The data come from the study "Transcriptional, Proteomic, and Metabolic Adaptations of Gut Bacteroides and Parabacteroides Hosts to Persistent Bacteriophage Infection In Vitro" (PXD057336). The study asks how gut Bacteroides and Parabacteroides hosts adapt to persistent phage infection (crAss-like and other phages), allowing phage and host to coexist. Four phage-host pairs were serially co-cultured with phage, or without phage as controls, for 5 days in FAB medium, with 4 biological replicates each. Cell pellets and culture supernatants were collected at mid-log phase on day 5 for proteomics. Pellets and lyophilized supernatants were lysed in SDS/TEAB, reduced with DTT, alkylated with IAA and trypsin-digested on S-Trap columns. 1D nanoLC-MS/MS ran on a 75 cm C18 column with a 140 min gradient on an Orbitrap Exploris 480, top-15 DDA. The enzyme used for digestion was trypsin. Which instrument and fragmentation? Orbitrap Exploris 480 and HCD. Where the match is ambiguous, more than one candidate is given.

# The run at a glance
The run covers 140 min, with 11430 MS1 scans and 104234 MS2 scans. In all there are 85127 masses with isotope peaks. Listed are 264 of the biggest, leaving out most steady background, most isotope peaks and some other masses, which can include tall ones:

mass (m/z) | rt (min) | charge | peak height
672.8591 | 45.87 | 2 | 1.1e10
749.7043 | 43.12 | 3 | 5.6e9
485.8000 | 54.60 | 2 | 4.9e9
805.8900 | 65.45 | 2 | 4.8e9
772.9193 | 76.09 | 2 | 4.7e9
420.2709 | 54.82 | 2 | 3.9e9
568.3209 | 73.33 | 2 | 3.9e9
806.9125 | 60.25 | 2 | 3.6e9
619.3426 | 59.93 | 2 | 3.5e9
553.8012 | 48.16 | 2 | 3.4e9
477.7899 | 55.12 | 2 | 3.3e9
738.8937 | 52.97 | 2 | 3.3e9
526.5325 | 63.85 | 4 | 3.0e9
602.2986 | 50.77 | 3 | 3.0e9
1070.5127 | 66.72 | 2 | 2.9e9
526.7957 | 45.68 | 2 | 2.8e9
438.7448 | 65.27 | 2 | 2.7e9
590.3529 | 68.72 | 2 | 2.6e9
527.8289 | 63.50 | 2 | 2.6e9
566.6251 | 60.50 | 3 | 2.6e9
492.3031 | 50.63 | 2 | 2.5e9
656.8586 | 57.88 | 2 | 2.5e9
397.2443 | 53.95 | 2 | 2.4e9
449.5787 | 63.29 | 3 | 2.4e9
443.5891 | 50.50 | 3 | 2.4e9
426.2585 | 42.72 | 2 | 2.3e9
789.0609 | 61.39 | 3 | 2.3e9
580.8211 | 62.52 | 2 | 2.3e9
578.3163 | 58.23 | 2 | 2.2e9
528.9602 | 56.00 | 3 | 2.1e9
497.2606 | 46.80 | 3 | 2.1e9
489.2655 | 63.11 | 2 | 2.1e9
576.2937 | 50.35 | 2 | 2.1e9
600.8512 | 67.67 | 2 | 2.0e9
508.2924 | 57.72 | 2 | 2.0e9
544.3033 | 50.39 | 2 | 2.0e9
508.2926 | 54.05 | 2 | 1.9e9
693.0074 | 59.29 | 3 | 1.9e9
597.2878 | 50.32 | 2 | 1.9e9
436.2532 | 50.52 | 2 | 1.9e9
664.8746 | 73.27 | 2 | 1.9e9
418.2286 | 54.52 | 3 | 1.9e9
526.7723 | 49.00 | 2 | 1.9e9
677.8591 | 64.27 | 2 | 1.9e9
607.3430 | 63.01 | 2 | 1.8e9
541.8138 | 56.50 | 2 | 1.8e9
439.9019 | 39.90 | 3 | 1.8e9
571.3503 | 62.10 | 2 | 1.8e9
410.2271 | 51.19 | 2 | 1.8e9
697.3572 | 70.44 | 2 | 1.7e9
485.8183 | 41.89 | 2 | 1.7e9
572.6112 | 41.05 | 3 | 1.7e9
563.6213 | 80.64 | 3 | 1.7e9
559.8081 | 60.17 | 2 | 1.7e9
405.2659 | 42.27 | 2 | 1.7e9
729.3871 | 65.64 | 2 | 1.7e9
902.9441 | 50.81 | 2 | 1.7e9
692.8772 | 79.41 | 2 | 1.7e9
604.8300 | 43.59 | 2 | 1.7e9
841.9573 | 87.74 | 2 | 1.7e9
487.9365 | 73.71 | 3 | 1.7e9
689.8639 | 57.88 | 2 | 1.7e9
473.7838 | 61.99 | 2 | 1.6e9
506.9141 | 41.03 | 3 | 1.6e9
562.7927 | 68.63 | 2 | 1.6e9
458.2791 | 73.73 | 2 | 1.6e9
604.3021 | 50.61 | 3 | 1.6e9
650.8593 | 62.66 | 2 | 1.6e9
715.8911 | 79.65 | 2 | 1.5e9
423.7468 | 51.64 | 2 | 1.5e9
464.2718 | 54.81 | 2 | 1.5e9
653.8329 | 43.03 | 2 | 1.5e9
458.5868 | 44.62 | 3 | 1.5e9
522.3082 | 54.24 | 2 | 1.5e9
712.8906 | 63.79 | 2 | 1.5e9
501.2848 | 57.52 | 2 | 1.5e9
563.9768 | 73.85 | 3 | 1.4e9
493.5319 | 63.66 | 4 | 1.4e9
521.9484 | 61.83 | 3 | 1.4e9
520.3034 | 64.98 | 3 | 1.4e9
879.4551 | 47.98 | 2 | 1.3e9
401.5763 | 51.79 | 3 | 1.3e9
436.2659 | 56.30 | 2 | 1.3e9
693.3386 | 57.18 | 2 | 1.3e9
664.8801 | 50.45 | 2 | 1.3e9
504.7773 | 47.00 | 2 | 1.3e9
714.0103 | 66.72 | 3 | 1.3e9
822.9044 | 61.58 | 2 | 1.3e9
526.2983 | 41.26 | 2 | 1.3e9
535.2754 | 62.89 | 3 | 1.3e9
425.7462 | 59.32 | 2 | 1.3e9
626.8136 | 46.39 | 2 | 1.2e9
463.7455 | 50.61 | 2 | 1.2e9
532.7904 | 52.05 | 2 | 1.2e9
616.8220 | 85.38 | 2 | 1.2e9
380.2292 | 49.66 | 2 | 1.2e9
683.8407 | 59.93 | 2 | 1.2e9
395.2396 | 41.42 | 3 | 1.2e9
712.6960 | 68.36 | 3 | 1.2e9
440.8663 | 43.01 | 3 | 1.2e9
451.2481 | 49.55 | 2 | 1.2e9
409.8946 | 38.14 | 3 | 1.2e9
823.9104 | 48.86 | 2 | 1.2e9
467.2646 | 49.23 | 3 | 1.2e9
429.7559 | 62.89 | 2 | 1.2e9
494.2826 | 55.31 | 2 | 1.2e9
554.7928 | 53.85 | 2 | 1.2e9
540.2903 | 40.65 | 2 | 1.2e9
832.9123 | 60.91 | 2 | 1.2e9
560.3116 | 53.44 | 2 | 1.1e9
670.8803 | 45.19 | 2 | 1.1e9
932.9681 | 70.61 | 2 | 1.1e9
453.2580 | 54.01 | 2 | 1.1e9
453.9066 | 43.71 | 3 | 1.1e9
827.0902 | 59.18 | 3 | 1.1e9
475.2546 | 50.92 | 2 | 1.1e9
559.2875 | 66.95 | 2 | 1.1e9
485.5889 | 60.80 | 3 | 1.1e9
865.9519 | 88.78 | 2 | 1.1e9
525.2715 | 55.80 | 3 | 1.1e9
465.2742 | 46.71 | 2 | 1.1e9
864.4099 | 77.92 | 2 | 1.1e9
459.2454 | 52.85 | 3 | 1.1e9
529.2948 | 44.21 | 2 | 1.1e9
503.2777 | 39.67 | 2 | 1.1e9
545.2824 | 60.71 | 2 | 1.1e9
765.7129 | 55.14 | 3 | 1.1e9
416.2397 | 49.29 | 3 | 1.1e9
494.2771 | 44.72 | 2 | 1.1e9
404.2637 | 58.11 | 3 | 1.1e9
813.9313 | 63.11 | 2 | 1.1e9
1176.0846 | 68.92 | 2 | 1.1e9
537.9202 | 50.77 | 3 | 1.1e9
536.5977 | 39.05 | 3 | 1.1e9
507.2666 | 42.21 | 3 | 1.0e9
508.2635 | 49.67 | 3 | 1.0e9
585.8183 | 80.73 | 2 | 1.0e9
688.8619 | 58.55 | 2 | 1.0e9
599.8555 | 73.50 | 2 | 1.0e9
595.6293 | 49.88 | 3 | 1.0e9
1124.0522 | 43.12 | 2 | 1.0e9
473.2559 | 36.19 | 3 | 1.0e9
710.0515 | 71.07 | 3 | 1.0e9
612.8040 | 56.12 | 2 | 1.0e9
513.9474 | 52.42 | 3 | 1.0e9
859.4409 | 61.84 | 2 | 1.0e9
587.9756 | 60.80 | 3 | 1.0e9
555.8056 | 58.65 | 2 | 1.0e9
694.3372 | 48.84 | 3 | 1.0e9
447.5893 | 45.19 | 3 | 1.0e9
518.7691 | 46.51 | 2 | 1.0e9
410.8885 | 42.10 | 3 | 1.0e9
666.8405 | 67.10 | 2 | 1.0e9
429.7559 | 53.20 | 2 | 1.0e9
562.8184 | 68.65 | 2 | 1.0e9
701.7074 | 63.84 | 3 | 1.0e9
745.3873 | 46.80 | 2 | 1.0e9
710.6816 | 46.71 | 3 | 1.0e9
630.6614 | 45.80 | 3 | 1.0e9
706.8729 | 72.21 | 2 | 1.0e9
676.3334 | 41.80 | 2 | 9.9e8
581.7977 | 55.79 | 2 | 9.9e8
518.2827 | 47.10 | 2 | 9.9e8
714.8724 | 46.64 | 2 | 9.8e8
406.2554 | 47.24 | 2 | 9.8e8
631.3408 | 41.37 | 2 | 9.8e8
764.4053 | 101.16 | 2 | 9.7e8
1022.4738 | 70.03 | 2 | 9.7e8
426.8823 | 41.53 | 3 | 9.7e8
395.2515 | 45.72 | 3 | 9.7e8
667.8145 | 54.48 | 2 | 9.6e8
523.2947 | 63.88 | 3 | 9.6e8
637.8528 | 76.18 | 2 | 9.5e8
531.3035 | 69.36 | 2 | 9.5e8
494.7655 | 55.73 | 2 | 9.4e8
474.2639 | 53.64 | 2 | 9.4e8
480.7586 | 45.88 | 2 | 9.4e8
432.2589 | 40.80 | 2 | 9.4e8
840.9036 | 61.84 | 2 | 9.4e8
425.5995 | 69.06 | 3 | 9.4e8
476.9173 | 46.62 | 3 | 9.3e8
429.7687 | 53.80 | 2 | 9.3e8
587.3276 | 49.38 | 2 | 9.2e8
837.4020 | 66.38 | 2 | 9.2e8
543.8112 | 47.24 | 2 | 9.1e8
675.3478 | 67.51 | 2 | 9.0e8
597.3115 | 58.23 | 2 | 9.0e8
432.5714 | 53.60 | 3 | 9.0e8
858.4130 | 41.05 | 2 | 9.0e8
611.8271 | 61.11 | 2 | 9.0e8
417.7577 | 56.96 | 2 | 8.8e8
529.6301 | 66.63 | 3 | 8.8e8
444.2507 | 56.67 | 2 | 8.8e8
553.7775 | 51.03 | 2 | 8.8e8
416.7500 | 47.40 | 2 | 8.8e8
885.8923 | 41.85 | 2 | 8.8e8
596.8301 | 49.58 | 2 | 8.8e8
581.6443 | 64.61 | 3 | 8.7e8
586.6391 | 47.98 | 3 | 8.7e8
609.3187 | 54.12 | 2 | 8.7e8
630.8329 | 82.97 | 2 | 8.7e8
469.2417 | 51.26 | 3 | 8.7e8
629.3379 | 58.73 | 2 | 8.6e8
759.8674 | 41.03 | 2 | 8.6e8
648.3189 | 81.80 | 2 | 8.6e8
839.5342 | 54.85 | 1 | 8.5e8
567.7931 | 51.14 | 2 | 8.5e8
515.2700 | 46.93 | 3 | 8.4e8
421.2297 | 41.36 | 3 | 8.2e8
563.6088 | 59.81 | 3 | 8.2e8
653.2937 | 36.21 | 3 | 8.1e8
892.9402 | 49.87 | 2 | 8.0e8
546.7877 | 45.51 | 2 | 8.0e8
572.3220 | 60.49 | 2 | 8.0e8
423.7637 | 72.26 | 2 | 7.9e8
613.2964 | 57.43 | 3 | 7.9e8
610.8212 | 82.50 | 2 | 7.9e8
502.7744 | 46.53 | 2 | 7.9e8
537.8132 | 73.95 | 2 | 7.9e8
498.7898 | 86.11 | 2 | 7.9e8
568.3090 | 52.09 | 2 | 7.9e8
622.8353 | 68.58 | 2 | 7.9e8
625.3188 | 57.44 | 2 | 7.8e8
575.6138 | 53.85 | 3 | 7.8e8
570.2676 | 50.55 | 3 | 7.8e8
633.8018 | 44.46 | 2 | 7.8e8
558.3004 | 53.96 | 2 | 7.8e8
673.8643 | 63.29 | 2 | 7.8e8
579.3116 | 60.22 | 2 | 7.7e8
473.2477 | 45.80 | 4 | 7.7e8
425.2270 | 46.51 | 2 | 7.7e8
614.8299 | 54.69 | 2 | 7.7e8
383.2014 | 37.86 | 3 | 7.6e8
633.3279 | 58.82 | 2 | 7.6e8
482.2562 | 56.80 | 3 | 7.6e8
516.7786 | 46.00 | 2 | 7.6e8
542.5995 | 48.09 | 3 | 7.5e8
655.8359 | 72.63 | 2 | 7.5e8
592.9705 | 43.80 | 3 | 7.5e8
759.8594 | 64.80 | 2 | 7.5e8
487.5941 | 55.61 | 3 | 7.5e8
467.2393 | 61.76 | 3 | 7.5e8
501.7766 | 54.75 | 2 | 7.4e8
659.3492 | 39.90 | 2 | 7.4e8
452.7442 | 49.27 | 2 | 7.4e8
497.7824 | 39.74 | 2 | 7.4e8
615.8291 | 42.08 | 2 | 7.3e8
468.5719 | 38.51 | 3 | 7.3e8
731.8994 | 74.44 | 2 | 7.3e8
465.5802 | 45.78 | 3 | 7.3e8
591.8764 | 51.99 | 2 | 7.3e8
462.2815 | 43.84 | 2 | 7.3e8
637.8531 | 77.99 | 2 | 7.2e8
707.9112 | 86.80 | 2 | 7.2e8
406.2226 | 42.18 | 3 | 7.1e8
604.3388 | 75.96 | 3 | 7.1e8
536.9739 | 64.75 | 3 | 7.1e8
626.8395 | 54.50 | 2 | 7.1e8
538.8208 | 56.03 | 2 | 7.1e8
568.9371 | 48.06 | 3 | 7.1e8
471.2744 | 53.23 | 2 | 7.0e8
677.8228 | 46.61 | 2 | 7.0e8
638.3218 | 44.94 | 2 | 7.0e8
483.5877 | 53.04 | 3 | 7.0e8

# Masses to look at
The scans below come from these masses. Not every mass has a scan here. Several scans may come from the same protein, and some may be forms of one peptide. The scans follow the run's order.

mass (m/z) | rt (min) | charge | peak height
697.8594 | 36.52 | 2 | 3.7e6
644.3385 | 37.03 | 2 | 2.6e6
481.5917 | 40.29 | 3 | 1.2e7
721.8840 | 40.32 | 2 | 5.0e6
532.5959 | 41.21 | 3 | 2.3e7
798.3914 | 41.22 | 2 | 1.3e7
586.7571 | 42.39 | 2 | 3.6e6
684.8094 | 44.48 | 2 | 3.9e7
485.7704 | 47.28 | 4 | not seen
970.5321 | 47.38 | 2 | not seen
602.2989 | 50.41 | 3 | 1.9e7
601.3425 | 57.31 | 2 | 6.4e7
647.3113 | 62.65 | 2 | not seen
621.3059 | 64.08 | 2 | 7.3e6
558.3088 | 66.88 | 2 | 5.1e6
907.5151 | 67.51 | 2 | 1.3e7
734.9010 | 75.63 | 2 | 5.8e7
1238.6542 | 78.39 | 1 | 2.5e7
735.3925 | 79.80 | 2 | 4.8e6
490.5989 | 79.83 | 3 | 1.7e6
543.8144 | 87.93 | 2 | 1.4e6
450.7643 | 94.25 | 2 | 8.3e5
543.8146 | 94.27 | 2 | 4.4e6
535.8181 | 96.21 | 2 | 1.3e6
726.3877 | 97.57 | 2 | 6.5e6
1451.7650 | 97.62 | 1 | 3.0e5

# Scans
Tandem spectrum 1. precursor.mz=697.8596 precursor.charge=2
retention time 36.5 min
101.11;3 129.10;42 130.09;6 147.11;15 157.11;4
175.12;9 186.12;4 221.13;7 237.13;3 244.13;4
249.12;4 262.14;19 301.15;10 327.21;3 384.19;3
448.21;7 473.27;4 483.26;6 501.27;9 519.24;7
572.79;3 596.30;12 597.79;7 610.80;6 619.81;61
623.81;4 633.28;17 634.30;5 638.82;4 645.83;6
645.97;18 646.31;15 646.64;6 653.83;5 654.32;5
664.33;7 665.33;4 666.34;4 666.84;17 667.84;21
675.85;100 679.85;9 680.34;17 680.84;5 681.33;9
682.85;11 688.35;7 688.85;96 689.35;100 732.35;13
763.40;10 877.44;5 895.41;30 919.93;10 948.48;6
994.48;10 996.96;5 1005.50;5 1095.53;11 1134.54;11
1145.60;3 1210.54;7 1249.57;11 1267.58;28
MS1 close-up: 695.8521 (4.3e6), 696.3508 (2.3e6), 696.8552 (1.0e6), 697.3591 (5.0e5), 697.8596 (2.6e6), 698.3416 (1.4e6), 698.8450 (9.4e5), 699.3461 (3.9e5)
Peaks accounted for: no ion series assigned
Putative IDs: not identified

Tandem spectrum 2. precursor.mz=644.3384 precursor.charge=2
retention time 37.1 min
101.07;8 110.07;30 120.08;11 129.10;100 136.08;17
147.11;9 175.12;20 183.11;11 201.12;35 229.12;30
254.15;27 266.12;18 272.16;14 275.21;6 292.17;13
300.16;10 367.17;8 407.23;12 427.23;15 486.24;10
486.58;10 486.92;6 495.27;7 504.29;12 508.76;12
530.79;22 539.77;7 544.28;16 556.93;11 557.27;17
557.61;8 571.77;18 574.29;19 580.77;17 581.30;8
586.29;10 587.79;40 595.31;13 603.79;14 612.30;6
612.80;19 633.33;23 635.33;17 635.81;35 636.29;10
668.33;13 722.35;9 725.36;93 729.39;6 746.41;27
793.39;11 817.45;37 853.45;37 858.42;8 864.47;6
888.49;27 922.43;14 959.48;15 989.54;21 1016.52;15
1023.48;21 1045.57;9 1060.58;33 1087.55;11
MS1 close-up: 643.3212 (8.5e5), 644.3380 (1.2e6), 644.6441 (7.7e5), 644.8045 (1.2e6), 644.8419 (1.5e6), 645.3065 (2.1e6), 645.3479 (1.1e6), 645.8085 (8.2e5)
Peaks accounted for: [(175.12, "y1+"), (581.30, "y5+"), (668.33, "y6+"), (725.36, "y7+"), (853.45, "y8+"), (427.23, "y8++"), (1016.52, "y9+"), (508.76, "y9++"), (1087.55, "y10+"), (544.28, "y10++"), (587.79, "y11++"), (201.12, "b2+"), (272.16, "b3+"), (183.11, "b2-H2O+"), (254.15, "b3-H2O+"), (635.33, "parent-H2O++"), (136.08, "imm(Y)")]
Putative IDs:
#1 ISAYKGSATYAR - 0.99
Further peaks fit a co-eluting peptide: VEATAAIEGSGKR (2+), giving b2+ 229.12, b3+ 300.16, y5+ 504.29, y6+ 633.33, y7+ 746.41, y8+ 817.45, y9+ 888.49, y10+ 989.54, y11+ 1060.58

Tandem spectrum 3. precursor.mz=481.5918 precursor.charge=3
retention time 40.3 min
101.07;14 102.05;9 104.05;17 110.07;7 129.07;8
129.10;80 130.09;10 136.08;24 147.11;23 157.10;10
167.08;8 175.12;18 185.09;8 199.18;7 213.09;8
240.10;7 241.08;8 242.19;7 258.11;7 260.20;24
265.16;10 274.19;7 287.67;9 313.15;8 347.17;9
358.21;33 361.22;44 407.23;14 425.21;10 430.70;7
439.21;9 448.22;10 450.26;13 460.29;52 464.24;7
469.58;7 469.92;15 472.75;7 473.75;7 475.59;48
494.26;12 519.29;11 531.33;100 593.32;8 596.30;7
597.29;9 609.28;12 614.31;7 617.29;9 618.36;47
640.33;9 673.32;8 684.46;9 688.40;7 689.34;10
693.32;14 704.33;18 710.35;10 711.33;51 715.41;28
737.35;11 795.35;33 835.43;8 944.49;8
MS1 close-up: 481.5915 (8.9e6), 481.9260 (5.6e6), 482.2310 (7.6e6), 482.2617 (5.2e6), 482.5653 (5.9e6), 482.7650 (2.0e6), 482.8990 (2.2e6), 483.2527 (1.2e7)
Peaks accounted for: [(175.12, "y1+"), (274.19, "y2+"), (361.22, "y3+"), (460.29, "y4+"), (531.33, "y5+"), (618.36, "y6+"), (715.41, "y7+"), (358.21, "y7++"), (944.49, "y9+"), (472.75, "y9++"), (593.32, "y11++"), (258.11, "b2+"), (614.31, "b5+"), (464.24, "y9-NH3++"), (240.10, "b2-H2O+"), (241.08, "b2-NH3+"), (596.30, "b5-H2O+"), (597.29, "b5-NH3+"), (710.35, "b6-H2O+"), (711.33, "b6-NH3+"), (448.22, "b8-NH3++"), (101.07, "a1+"), (475.59, "parent-H2O+++"), (157.10, "PS-CO internal"), (167.08, "PS-H2O internal"), (185.09, "PS internal"), (242.19, "LK internal"), (102.05, "imm(E)")]
Putative IDs:
#1 QELKDNPSAVSVR - 0.99
Further peaks fit a co-eluting peptide: VKQYMGEDSPYK (3+), giving y1+ 147.11, y3+ 407.23, y4+ 494.26, b4+ 519.29, y7+ 795.35

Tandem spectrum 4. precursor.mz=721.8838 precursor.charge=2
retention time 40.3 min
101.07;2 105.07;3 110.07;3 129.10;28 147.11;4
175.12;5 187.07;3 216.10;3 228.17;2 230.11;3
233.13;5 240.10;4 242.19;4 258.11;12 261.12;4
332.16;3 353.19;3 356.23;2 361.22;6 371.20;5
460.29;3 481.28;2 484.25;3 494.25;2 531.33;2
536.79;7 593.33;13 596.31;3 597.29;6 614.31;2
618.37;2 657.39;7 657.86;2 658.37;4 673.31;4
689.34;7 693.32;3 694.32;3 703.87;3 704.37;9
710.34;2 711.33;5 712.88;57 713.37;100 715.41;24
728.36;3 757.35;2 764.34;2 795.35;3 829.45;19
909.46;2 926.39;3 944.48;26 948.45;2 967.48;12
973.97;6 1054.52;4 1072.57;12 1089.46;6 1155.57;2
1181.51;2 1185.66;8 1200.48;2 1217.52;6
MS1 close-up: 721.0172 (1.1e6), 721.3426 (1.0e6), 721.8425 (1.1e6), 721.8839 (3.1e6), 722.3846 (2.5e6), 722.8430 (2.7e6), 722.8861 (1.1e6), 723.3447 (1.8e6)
Same neutral mass as scan 3, at another charge and at about the same time. Shared peaks include that scan's b2+, b5+, y1+, y3+, y4+, y7+, y9+ and y11++.
Peaks accounted for: [(175.12, "y1+"), (361.22, "y3+"), (460.29, "y4+"), (715.41, "y7+"), (829.45, "y8+"), (944.48, "y9+"), (1072.57, "y10+"), (536.79, "y10++"), (1185.66, "y11+"), (593.33, "y11++"), (657.86, "y12++"), (258.11, "b2+"), (614.31, "b5+"), (728.36, "b6+"), (240.10, "b2-H2O+"), (353.19, "b3-H2O+"), (481.28, "b4-H2O+"), (596.31, "b5-H2O+"), (597.29, "b5-NH3+"), (710.34, "b6-H2O+"), (711.33, "b6-NH3+"), (101.07, "a1+"), (230.11, "a2+"), (712.88, "parent-H2O++"), (713.37, "parent-NH3++"), (242.19, "LK internal")]
Putative IDs:
#1 QELKDNPSAVSVR - 0.99
Further peaks fit a co-eluting peptide: VKQYMGEDSPYK (2+), giving y1+ 147.11, b2+ 228.17, b3+ 356.23, y7+ 795.35, y8+ 926.39, y9+ 1089.46, y10+ 1217.52

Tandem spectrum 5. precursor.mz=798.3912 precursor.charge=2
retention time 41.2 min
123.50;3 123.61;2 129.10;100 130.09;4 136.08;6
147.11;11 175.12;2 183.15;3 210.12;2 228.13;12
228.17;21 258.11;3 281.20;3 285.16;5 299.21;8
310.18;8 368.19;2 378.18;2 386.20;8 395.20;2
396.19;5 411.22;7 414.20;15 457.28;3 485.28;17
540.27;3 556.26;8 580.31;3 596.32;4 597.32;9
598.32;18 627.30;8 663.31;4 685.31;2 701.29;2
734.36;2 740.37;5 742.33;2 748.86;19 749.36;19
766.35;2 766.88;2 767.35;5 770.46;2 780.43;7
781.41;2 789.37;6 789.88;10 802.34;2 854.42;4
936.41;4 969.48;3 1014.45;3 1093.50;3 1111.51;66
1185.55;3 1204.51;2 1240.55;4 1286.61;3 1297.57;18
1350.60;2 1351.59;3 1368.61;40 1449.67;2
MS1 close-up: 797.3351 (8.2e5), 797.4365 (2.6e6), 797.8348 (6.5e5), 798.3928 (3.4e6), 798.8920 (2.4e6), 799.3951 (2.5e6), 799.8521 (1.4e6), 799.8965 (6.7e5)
Peaks accounted for: [(147.11, "y1+"), (310.18, "y2+"), (411.22, "y3+"), (540.27, "y4+"), (627.30, "y5+"), (854.42, "y7+"), (1014.45, "y8+"), (1111.51, "y9+"), (556.26, "y9++"), (1240.55, "y10+"), (1297.57, "y11+"), (1368.61, "y12+"), (748.86, "y13++"), (228.17, "b2+"), (299.21, "b3+"), (485.28, "b5+"), (969.48, "b9+"), (1185.55, "b11+"), (1286.61, "b12+"), (1449.67, "b13+"), (129.10, "y1-H2O+"), (130.09, "y1-NH3+"), (1093.50, "y9-H2O+"), (1350.60, "y12-H2O+"), (1351.59, "y12-NH3+"), (281.20, "b3-H2O+"), (457.28, "a5+"), (789.88, "parent-NH3++"), (228.13, "NL internal"), (386.20, "KAGE internal"), (701.29, "PC(cam)NLSE internal"), (136.08, "imm(Y)"), (749.36, "y13++ 13C")]
Putative IDs:
#1 VKAGEPC(cam)NLSETYK - 0.99

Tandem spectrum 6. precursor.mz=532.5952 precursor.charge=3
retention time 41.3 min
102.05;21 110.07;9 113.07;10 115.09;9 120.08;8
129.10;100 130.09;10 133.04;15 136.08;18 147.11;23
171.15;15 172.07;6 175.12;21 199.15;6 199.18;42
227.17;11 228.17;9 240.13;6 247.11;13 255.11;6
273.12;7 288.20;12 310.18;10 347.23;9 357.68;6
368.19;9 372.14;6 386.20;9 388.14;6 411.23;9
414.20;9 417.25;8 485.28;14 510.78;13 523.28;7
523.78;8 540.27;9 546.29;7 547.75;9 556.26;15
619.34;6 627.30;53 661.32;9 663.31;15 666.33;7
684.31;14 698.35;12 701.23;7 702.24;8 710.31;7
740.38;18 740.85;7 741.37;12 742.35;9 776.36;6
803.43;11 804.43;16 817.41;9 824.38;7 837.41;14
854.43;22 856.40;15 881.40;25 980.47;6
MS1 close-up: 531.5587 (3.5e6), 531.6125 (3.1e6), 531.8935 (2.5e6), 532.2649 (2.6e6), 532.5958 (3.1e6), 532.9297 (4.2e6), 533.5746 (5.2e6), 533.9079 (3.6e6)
Same neutral mass as scan 5, at another charge and at about the same time. The peaks in common include scan 5's b5+, y1+, y2+, y3+, y4+, y5+, y7+ and y9++.
Peaks accounted for: [(147.11, "y1+"), (310.18, "y2+"), (411.23, "y3+"), (540.27, "y4+"), (627.30, "y5+"), (740.38, "y6+"), (854.43, "y7+"), (556.26, "y9++"), (228.17, "b2+"), (485.28, "b5+"), (742.35, "b7+"), (856.40, "b8+"), (129.10, "y1-H2O+"), (130.09, "y1-NH3+"), (837.41, "y7-NH3+"), (547.75, "y9-NH3++"), (372.14, "PC(cam)N internal"), (386.20, "KAGE internal"), (102.05, "imm(E)"), (133.04, "imm(C(cam))"), (136.08, "imm(Y)")]
Putative IDs:
#1 VKAGEPC(cam)NLSETYK - 0.99

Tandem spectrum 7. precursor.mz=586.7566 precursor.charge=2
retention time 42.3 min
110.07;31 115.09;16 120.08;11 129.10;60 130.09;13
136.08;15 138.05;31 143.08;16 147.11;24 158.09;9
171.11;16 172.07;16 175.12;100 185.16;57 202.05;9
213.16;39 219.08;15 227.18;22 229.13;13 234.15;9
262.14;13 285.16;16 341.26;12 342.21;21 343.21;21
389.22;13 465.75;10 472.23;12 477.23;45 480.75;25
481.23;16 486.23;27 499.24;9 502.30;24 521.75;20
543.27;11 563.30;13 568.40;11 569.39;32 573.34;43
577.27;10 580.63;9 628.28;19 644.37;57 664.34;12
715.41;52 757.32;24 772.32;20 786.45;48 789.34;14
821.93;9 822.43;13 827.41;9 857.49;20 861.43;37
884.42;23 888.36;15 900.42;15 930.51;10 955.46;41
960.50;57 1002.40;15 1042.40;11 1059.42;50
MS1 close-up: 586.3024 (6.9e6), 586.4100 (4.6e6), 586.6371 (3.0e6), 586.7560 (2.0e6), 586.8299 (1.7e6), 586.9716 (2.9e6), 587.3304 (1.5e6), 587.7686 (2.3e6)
Peaks accounted for: [(147.11, "y1+"), (234.15, "y2+"), (628.28, "y5+"), (757.32, "y6+"), (888.36, "y7+"), (1002.40, "y8+"), (1059.42, "y9+"), (171.11, "b2+"), (285.16, "b3+"), (129.10, "y1-H2O+"), (130.09, "y1-NH3+"), (1042.40, "y9-NH3+"), (136.08, "imm(Y)")]
Putative IDs:
#1 IGNMEC(cam)AYSK - 0.99
Further peaks fit a co-eluting peptide: NGAEREDKAAAAALVDR (3+), giving b2+ 172.07, y1+ 175.12, y3+ 389.22, y4+ 502.30, y5+ 573.34, y6+ 644.37, y7+ 715.41, b7+ 772.32, y8+ 786.45, b8+ 900.42

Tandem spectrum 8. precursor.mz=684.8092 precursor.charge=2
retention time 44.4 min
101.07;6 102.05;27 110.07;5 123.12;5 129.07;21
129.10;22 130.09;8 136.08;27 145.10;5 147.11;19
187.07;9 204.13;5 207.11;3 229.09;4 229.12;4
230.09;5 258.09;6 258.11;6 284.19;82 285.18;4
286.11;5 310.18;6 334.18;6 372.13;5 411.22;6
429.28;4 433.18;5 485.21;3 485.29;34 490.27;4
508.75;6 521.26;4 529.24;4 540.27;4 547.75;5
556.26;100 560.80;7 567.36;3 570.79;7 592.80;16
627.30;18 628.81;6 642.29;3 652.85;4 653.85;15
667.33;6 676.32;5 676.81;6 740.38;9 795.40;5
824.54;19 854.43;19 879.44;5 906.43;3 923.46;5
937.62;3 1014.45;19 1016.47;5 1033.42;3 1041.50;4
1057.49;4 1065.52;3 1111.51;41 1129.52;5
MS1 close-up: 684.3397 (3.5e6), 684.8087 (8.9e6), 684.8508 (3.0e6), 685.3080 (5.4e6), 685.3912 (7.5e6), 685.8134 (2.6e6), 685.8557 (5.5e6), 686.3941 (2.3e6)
Relative to scan 6, this peptide measures about 227.16 Da lighter. The peaks in common include scan 6's y1+, y2+, y3+, y4+, y5+, y6+, y7+ and y9++. Moved by the same mass: scan 6's b5+ to 258.11 (b3+ here).
Peaks accounted for: [(147.11, "y1+"), (310.18, "y2+"), (411.22, "y3+"), (540.27, "y4+"), (627.30, "y5+"), (740.38, "y6+"), (854.43, "y7+"), (1014.45, "y8+"), (1111.51, "y9+"), (556.26, "y9++"), (129.07, "b2+"), (258.11, "b3+"), (129.10, "y1-H2O+"), (130.09, "y1-NH3+"), (547.75, "y9-NH3++"), (101.07, "a2+"), (187.07, "GE internal"), (258.09, "PC(cam) internal"), (372.13, "PC(cam)N internal"), (485.21, "PC(cam)NL internal"), (102.05, "imm(E)"), (136.08, "imm(Y)")]
Putative IDs:
#1 AGEPC(cam)NLSETYK - 0.99
Further peaks fit a co-eluting peptide: NNGFIPGIKPGKK (2+), giving b2+ 229.09, b3+ 286.11, y4+ 429.28, b4+ 433.18, y8+ 824.54, y9+ 937.62

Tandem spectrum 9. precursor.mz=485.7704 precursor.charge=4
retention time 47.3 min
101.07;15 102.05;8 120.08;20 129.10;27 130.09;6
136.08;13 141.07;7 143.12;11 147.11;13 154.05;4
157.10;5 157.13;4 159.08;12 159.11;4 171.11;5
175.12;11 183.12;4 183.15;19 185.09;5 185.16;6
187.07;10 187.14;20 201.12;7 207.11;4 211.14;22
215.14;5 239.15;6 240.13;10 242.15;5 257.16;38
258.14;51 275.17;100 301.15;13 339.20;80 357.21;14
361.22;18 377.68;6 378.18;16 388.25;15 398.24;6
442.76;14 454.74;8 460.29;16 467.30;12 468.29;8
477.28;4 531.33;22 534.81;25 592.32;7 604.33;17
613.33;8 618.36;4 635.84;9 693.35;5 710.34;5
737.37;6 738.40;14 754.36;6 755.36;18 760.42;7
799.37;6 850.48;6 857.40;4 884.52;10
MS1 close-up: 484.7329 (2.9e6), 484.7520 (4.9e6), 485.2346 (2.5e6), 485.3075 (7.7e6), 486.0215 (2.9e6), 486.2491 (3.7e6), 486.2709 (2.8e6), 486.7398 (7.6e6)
Relative to scan 3, the neutral mass is about 497.30 Da heavier. Shared peaks include scan 3's y1+, y3+, y4+, y5+ and y6+.
Peaks accounted for: [(175.12, "y1+"), (361.22, "y3+"), (460.29, "y4+"), (531.33, "y5+"), (618.36, "y6+"), (613.33, "b10++"), (257.16, "y2-NH3+"), (850.48, "b7-H2O+"), (604.33, "b10-H2O++"), (102.05, "a1+"), (201.12, "a2+"), (101.07, "imm(Q)")]
Putative IDs:
#1 EVIRQELKDNPSAVSVR - 0.90

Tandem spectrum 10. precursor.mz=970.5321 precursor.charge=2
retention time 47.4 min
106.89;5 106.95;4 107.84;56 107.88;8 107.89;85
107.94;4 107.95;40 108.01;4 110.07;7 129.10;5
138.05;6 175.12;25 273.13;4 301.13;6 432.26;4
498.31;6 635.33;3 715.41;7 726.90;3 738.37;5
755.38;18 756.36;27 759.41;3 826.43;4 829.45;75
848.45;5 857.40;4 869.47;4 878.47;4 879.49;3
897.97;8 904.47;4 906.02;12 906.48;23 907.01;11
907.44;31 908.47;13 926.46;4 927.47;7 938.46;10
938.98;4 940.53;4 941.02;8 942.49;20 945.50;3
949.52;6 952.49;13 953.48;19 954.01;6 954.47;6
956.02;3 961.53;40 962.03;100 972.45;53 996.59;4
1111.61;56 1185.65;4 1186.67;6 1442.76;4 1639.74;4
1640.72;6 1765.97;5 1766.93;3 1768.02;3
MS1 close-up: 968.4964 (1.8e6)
Relative to scan 3, this peptide measures about 497.30 Da heavier. The peaks in common include that scan's y1+ and y7+. Shifted by that mass: that scan's b5+ to 1111.61 (b9+ here).
Peaks accounted for: [(175.12, "y1+"), (715.41, "y7+"), (829.45, "y8+"), (1185.65, "y11+"), (1442.76, "y13+"), (906.02, "y16++"), (498.31, "b4+"), (996.59, "b8+"), (1111.61, "b9+"), (1765.97, "b16+"), (926.46, "y9-H2O+"), (927.47, "y9-NH3+"), (738.37, "b6-NH3+"), (961.53, "parent-H2O++"), (962.03, "parent-NH3++")]
Putative IDs:
#1 EVIRQELKDNPSAVSVR - 0.90

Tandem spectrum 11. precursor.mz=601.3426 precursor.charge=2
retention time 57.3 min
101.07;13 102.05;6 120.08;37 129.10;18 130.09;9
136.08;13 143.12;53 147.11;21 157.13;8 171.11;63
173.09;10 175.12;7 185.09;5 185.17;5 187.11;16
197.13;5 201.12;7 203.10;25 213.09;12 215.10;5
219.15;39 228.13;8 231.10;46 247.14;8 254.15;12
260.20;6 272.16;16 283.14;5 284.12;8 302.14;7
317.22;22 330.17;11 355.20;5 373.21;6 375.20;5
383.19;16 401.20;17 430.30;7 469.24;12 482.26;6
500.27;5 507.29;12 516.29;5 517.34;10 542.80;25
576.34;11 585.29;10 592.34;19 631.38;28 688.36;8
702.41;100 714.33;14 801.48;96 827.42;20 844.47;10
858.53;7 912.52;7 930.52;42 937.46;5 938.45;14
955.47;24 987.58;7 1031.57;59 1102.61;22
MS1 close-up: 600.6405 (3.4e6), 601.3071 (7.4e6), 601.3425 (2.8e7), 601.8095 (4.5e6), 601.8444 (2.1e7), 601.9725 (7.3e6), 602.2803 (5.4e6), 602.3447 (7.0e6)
Peaks accounted for: [(147.11, "y1+"), (260.20, "y2+"), (317.22, "y3+"), (430.30, "y4+"), (517.34, "y5+"), (631.38, "y6+"), (702.41, "y7+"), (801.48, "y8+"), (930.52, "y9+"), (1031.57, "y10+"), (516.29, "y10++"), (1102.61, "y11+"), (171.11, "b2+"), (272.16, "b3+"), (401.20, "b4+"), (500.27, "b5+"), (129.10, "y1-H2O+"), (130.09, "y1-NH3+"), (912.52, "y9-H2O+"), (507.29, "y10-H2O++"), (542.80, "y11-H2O++"), (254.15, "b3-H2O+"), (383.19, "b4-H2O+"), (482.26, "b5-H2O+"), (143.12, "a2+"), (373.21, "a4+"), (592.34, "parent-H2O++"), (173.09, "AT internal"), (201.12, "SI internal"), (203.10, "TE-CO internal"), (213.09, "TE-H2O internal"), (231.10, "TE internal"), (284.12, "ATE-H2O internal"), (302.14, "ATE internal"), (330.17, "TEV internal"), (102.05, "imm(E)")]
Putative IDs:
#1 VATEVANSIGLK - 0.99
Further peaks fit a co-eluting peptide: FVQLESYSTK (2+), giving b2+ 247.14, y5+ 585.29, y6+ 714.33, y7+ 827.42, y8+ 955.47

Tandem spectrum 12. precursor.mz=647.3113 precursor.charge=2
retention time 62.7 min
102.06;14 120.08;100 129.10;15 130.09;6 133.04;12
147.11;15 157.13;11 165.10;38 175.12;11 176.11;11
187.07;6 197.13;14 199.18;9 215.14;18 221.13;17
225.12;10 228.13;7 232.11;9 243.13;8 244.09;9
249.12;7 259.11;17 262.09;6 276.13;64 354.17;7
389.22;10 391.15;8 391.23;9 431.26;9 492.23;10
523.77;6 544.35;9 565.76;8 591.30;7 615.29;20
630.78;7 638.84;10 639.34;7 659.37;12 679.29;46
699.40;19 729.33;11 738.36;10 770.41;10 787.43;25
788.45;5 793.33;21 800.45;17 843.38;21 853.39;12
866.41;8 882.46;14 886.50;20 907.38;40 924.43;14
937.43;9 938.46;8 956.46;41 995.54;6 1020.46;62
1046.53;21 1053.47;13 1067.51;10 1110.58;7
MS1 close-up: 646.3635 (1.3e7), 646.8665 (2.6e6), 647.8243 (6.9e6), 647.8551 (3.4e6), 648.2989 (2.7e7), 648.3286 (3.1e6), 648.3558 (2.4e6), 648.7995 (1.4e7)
Peaks accounted for: [(147.11, "y1+"), (391.23, "y3+"), (866.41, "y7+"), (937.43, "y8+"), (244.09, "b3+"), (129.10, "y1-H2O+"), (130.09, "y1-NH3+"), (102.06, "imm(E)"), (120.08, "imm(F)")]
Putative IDs:
#1 GGELANETMPFK - 0.90
Further peaks fit a co-eluting peptide: FTC(cam)VQDIGNLK (2+), giving b2+ 249.12, y4+ 431.26, y5+ 544.35, y6+ 659.37, y7+ 787.43, y8+ 886.50, y9+ 1046.53

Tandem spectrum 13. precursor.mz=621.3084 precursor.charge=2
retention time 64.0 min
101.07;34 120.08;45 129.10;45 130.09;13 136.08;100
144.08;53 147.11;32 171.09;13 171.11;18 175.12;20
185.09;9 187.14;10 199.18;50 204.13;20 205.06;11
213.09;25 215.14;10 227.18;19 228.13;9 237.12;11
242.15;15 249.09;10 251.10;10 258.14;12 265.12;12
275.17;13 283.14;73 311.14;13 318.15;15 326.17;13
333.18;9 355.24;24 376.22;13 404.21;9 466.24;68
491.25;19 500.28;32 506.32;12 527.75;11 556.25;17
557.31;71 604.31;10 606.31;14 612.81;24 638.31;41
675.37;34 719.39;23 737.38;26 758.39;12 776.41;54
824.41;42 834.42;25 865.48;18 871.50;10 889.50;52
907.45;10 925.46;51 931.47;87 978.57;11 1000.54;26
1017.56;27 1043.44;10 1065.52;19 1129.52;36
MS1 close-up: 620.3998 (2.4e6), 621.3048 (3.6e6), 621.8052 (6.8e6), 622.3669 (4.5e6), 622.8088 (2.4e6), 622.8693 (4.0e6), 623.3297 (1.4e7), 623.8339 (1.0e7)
Peaks accounted for: [(147.11, "y1+"), (275.17, "y2+"), (376.22, "y3+"), (606.31, "y5+"), (719.39, "y6+"), (834.42, "y7+"), (931.47, "y8+"), (466.24, "y8++"), (311.14, "b2+"), (129.10, "y1-H2O+"), (130.09, "y1-NH3+"), (258.14, "y2-NH3+"), (283.14, "a2+"), (326.17, "PDL internal"), (101.07, "imm(Q)"), (120.08, "imm(F)"), (136.08, "imm(Y)")]
Putative IDs:
#1 YFPDLTETQK - 0.99
Further peaks fit a co-eluting peptide: IGM(ox)TSVFSAEGK (2+), giving b2+ 171.11, y2+ 204.13, b3+ 318.15, y3+ 333.18, y4+ 404.21, y5+ 491.25, y6+ 638.31, y7+ 737.38, y8+ 824.41, y9+ 925.46, y11+ 1129.52

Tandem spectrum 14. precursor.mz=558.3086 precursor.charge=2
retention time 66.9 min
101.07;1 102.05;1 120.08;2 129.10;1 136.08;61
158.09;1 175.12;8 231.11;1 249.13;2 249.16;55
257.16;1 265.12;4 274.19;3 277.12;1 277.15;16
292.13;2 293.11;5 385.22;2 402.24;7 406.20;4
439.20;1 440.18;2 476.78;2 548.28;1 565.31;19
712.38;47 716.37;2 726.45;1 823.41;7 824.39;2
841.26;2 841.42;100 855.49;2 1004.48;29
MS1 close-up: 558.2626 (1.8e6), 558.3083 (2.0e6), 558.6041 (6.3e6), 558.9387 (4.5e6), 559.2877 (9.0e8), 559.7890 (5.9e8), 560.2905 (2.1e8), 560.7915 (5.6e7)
Peaks accounted for: [(175.12, "y1+"), (274.19, "y2+"), (726.45, "y6+"), (855.49, "y7+"), (476.78, "y8++"), (158.09, "y1-NH3+"), (257.16, "y2-NH3+"), (102.05, "imm(E)"), (136.08, "imm(Y)")]
Putative IDs:
#1 YPEEIIPVR - 0.99

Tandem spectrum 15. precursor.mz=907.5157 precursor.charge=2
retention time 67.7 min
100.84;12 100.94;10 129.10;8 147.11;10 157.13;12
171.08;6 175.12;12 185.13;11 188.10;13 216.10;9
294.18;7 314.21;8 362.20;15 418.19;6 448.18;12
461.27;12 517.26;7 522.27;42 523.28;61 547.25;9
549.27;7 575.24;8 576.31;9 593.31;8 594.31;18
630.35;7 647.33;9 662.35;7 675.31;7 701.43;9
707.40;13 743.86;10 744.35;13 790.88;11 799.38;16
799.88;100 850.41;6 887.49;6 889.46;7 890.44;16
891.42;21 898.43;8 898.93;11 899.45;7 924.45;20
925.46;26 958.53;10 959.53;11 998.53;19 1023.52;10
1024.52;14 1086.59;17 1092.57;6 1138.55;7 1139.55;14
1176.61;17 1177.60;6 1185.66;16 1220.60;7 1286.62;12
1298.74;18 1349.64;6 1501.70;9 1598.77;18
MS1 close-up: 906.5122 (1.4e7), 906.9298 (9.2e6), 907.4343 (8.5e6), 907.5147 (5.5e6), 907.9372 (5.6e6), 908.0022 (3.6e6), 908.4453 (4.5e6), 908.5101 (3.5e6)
Peaks accounted for: no ion series assigned
Putative IDs: no reliable match
Some peaks fit a peptide that may have been co-isolated: VVEHEC(cam)TPSILGMVDK (2+), giving y1+ 147.11, y5+ 549.27, y6+ 662.35, y9+ 959.53, y11+ 1220.60, y12+ 1349.64

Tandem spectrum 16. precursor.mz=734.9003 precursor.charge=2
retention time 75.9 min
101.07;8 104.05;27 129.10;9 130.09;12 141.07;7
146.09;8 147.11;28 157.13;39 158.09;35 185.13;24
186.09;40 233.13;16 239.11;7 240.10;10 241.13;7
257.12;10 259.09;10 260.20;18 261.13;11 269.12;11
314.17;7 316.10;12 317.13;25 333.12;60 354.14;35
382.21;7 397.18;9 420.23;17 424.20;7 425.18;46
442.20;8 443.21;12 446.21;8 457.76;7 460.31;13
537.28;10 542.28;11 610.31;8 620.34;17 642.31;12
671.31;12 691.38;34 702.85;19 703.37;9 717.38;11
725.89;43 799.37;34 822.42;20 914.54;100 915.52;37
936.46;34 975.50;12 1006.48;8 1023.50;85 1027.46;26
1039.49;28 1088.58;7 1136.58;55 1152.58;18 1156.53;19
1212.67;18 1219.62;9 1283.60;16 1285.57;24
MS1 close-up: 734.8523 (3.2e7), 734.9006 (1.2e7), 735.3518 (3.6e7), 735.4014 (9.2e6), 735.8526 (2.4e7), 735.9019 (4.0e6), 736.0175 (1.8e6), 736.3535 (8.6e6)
Peaks accounted for: [(147.11, "y1+"), (260.20, "y2+"), (420.23, "y3+"), (457.76, "y8++"), (1212.67, "y11+"), (257.12, "b2+"), (442.20, "b4+"), (129.10, "y1-H2O+"), (130.09, "y1-NH3+"), (239.11, "b2-H2O+"), (240.10, "b2-NH3+"), (354.14, "b3-NH3+"), (424.20, "b4-H2O+"), (425.18, "b4-NH3+"), (537.28, "b5-H2O+"), (101.07, "a1+"), (725.89, "parent-H2O++"), (269.12, "PNG internal"), (382.21, "LPNG internal")]
Putative IDs:
#1 QQNALPNGLIC(cam)LK - 0.99
Further peaks fit a co-eluting peptide: NAM(ox)LSNMAC(cam)SLIK (2+), giving b2+ 186.09, b3+ 333.12, b4+ 446.21, y4+ 460.31, y5+ 620.34, y6+ 691.38, y7+ 822.42, y8+ 936.46, y9+ 1023.50, y10+ 1136.58

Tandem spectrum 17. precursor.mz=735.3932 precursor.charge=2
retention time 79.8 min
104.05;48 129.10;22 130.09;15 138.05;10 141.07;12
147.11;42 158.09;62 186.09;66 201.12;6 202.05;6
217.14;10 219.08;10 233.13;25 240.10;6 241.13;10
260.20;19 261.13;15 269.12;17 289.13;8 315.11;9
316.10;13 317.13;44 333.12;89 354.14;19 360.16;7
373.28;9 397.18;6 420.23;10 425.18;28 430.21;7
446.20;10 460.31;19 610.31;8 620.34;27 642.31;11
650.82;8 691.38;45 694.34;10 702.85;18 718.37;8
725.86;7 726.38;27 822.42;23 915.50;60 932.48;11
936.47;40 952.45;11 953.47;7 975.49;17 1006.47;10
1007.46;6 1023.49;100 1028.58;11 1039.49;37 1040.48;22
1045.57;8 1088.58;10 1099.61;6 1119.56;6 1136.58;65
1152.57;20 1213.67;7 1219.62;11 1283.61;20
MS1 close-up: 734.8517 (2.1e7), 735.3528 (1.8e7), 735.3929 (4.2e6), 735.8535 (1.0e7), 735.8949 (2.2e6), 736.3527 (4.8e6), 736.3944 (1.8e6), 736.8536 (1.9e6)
Relative to scan 16, this peptide measures about 0.99 Da heavier. Recurring here: that scan's y1+, y2+ and y3+.
Peaks accounted for: [(147.11, "y1+"), (260.20, "y2+"), (420.23, "y3+"), (915.50, "y8+"), (1028.58, "y9+"), (1099.61, "y10+"), (129.10, "y1-H2O+"), (130.09, "y1-NH3+"), (240.10, "b2-NH3+"), (354.14, "b3-NH3+"), (425.18, "b4-NH3+"), (726.38, "parent-H2O++")]
Putative IDs:
#1 QQNALPN(deam)GLIC(cam)LK - 0.90

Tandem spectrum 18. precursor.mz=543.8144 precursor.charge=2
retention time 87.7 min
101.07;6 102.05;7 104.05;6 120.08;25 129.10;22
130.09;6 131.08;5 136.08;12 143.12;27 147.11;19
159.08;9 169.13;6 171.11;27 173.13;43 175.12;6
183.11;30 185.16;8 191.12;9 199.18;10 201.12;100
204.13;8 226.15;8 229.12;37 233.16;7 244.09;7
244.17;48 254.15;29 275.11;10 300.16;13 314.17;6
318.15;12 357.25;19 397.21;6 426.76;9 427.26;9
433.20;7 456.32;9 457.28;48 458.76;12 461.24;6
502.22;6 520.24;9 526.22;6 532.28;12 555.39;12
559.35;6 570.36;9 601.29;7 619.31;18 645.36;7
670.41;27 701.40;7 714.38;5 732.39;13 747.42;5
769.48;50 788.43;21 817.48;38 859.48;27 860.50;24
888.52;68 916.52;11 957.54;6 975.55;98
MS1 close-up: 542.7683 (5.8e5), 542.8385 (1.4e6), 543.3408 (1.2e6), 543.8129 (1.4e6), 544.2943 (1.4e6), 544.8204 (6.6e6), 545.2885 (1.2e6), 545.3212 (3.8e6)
Peaks accounted for: [(147.11, "y1+"), (559.35, "y5+"), (769.48, "y7+"), (916.52, "y8+"), (458.76, "y8++"), (171.11, "b2+"), (318.15, "b3+"), (129.10, "y1-H2O+"), (130.09, "y1-NH3+"), (426.76, "y8-CH4SO++"), (254.15, "b3-CH4SO+"), (143.12, "a2+"), (104.05, "imm(M)"), (427.26, "y8-CH4SO++ 13C")]
Putative IDs:
#1 AVM(ox)PLADLLK - 0.65
#2 AVM(ox)PLADLIK - 0.20
Further peaks fit a co-eluting peptide: DLASMIPGVGK (2+), giving y2+ 204.13, b2+ 229.12, b3+ 300.16, y5+ 457.28, y6+ 570.36, y7+ 701.40, y8+ 788.43, y9+ 859.48

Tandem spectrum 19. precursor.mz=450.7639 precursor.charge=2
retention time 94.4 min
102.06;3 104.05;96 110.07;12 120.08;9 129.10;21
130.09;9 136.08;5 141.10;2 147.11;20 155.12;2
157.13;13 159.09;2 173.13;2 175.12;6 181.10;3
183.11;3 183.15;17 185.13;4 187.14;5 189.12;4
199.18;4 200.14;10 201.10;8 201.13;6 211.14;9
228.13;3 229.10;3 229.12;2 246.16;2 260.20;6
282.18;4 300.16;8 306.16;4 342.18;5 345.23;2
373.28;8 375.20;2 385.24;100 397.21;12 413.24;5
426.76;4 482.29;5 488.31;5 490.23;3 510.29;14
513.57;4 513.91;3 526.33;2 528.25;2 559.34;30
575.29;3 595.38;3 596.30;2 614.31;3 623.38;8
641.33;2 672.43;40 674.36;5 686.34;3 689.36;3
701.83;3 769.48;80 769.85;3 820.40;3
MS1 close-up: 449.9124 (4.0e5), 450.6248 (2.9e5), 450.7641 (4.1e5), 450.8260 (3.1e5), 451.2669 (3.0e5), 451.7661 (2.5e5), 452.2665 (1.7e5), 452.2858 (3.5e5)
Peaks accounted for: [(147.11, "y1+"), (260.20, "y2+"), (373.28, "y3+"), (488.31, "y4+"), (559.34, "y5+"), (672.43, "y6+"), (769.48, "y7+"), (385.24, "y7++"), (229.10, "b2+"), (342.18, "b3+"), (528.25, "b5+"), (641.33, "b6+"), (129.10, "y1-H2O+"), (130.09, "y1-NH3+"), (201.10, "a2+"), (157.13, "LA-CO internal"), (183.15, "PL-CO internal"), (185.13, "LA internal"), (211.14, "PL internal"), (282.18, "PLA internal"), (300.16, "LAD internal"), (397.21, "PLAD internal"), (413.24, "LADL internal"), (510.29, "PLADL internal"), (623.38, "PLADLI internal"), (104.05, "imm(M)")]
Putative IDs:
#1 MPLADLIK - 0.50
#2 MPLADLLK - 0.50

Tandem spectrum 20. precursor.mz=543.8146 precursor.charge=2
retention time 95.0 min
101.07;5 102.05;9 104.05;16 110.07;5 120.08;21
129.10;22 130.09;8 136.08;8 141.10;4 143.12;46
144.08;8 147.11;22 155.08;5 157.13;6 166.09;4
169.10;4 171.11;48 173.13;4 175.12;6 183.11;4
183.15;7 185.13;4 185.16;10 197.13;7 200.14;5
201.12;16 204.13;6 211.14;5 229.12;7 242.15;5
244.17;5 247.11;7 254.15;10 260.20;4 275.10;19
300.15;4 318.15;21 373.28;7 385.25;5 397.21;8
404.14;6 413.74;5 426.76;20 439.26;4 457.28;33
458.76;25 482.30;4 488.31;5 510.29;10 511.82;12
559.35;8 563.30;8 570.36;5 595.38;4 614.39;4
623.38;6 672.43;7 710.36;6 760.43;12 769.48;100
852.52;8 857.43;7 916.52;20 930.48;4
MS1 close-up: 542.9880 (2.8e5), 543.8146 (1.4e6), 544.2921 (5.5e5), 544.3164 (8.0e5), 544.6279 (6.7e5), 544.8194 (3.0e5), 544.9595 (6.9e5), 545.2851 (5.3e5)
Peaks accounted for: [(147.11, "y1+"), (260.20, "y2+"), (373.28, "y3+"), (488.31, "y4+"), (559.35, "y5+"), (672.43, "y6+"), (769.48, "y7+"), (916.52, "y8+"), (458.76, "y8++"), (171.11, "b2+"), (318.15, "b3+"), (129.10, "y1-H2O+"), (130.09, "y1-NH3+"), (852.52, "y8-CH4SO+"), (426.76, "y8-CH4SO++"), (254.15, "b3-CH4SO+"), (143.12, "a2+"), (511.82, "parent-CH4SO++"), (157.13, "LA-CO internal"), (183.15, "PL-CO internal"), (185.13, "LA internal"), (201.12, "DL-CO internal"), (211.14, "PL internal"), (229.12, "DL internal"), (247.11, "VM(ox) internal"), (300.15, "LAD internal"), (397.21, "PLAD internal"), (510.29, "PLADL internal"), (623.38, "PLADLL internal"), (104.05, "imm(M)")]
Putative IDs:
#1 AVM(ox)PLADLLK - 0.75
#2 AVM(ox)PLADLIK - 0.25

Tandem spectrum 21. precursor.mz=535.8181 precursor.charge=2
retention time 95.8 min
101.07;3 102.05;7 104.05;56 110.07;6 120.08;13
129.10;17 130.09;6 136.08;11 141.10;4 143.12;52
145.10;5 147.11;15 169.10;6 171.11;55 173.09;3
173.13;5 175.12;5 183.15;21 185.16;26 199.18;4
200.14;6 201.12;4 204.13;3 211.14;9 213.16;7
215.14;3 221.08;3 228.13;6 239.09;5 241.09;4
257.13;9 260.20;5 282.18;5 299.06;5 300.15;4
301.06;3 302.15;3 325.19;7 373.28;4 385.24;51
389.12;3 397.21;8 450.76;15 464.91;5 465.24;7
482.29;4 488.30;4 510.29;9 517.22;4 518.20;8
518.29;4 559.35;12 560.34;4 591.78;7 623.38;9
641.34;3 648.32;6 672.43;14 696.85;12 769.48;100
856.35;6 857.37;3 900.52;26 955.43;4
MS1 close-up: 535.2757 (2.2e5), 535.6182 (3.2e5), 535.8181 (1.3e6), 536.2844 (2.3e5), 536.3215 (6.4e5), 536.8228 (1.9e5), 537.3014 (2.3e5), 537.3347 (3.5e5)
Peaks accounted for: [(147.11, "y1+"), (260.20, "y2+"), (373.28, "y3+"), (488.30, "y4+"), (559.35, "y5+"), (672.43, "y6+"), (769.48, "y7+"), (385.24, "y7++"), (900.52, "y8+"), (450.76, "y8++"), (171.11, "b2+"), (302.15, "b3+"), (129.10, "y1-H2O+"), (130.09, "y1-NH3+"), (143.12, "a2+"), (183.15, "PL-CO internal"), (211.14, "PL internal"), (282.18, "PLA internal"), (397.21, "PLAD internal"), (510.29, "PLADL internal"), (623.38, "PLADLL internal"), (104.05, "imm(M)")]
Putative IDs:
#1 AVMPLADLLK - 0.75
#2 AVMPLADLIK - 0.25

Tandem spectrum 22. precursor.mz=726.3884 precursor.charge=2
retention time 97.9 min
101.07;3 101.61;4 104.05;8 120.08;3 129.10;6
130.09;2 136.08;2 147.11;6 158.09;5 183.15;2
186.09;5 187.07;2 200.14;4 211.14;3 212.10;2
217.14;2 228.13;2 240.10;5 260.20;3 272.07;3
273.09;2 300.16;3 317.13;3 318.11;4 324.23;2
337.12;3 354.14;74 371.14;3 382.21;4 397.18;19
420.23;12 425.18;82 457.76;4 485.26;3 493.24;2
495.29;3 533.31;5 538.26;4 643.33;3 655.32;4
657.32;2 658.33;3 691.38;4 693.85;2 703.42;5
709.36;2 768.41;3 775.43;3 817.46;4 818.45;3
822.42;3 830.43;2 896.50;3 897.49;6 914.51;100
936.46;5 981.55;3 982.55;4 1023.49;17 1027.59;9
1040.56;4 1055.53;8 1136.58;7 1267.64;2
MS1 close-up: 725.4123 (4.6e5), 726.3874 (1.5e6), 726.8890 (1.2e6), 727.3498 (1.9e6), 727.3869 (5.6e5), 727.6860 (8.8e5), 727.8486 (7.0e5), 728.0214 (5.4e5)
Compared with scan 16, this peptide measures about 17.02 Da lighter. Recurring here: that scan's y1+, y2+, y3+ and y8++. Shifted by that mass: that scan's b2+ to 240.10, b4+ to 425.18.
Peaks accounted for: [(147.11, "y1+"), (260.20, "y2+"), (420.23, "y3+"), (533.31, "y4+"), (703.42, "y6+"), (817.46, "y7+"), (914.51, "y8+"), (457.76, "y8++"), (1027.59, "y9+"), (240.10, "b2+"), (354.14, "b3+"), (425.18, "b4+"), (538.26, "b5+"), (129.10, "y1-H2O+"), (130.09, "y1-NH3+"), (897.49, "y8-NH3+"), (337.12, "b3-NH3+"), (212.10, "a2+"), (397.18, "a4+"), (158.09, "NA-CO internal"), (183.15, "LP-CO internal"), (186.09, "NA internal"), (211.14, "LP internal"), (382.21, "LPNG internal"), (495.29, "PNGLI internal"), (655.32, "PNGLIC(cam) internal"), (101.07, "imm(Q)")]
Putative IDs:
#1 (pyro)-QQNALPNGLIC(cam)LK - 0.99
Further peaks fit a co-eluting peptide: DAMLSNMAC(cam)SLIK (2+), giving b2+ 187.07, b3+ 318.11, y6+ 691.38, y7+ 822.42, y8+ 936.46, y9+ 1023.49, y10+ 1136.58

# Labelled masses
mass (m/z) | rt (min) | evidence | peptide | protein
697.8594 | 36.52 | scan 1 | unlabelled | -
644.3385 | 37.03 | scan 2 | ISAYKGSATYAR | DUF3805 domain-containing protein (A0AAQ0LK92)
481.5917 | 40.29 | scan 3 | QELKDNPSAVSVR | DUF3805 domain-containing protein (A0AAQ0LK92)
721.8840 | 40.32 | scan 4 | QELKDNPSAVSVR | DUF3805 domain-containing protein (A0AAQ0LK92)
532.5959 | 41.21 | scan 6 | VKAGEPC(cam)NLSETYK | DUF3805 domain-containing protein (A0AAQ0LK92)
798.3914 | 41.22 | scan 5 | VKAGEPC(cam)NLSETYK | DUF3805 domain-containing protein (A0AAQ0LK92)
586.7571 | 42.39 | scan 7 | IGNMEC(cam)AYSK | DUF3805 domain-containing protein (A0AAQ0LK92)
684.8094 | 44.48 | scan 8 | AGEPC(cam)NLSETYK | DUF3805 domain-containing protein (A0AAQ0LK92)
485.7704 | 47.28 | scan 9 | EVIRQELKDNPSAVSVR | DUF3805 domain-containing protein (A0AAQ0LK92)
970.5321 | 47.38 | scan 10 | EVIRQELKDNPSAVSVR | DUF3805 domain-containing protein (A0AAQ0LK92)
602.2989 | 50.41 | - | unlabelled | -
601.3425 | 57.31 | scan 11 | VATEVANSIGLK | rsmG
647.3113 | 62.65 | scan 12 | GGELANETMPFK | rsmG
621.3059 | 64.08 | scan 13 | YFPDLTETQK | rsmG
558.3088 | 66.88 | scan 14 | YPEEIIPVR | DUF3805 domain-containing protein (A0AAQ0LK92)
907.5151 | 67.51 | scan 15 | unlabelled | -
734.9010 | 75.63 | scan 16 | QQNALPNGLIC(cam)LK | rsmG
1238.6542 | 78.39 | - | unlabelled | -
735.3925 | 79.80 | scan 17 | QQNALPN(deam)GLIC(cam)LK | rsmG
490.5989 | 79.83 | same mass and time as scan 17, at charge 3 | QQNALPN(deam)GLIC(cam)LK | rsmG
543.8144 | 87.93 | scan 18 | AVM(ox)PLADLLK (I or L uncertain) | rsmG
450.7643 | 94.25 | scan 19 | MPLADLIK (I or L uncertain) | rsmG
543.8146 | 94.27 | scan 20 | AVM(ox)PLADLLK (I or L uncertain) | rsmG
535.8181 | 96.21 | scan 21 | AVMPLADLLK (I or L uncertain) | rsmG
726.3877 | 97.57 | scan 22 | (pyro)-QQNALPNGLIC(cam)LK | rsmG
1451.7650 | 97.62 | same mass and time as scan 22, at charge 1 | (pyro)-QQNALPNGLIC(cam)LK | rsmG

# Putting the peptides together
- Scans 2, 3, 4, 5, 6, 7, 8, 9, 10 and 14: 7 peptides of DUF3805 domain-containing protein (DWX27_18700, A0AAQ0LK92, Bacteroides intestinalis). These scans cover residues 46-84, 139-147 and 252-265 of its 268 residues.
- Scans 11, 12, 13, 16, 17, 18, 19, 20, 21 and 22: 6 peptides of Ribosomal RNA small subunit methyltransferase G (rsmG, A0A6N2SKT6, Bacteroides intestinalis). These scans cover residues 7-16, 102-113, 136-145 and 155-179 of its 206 residues.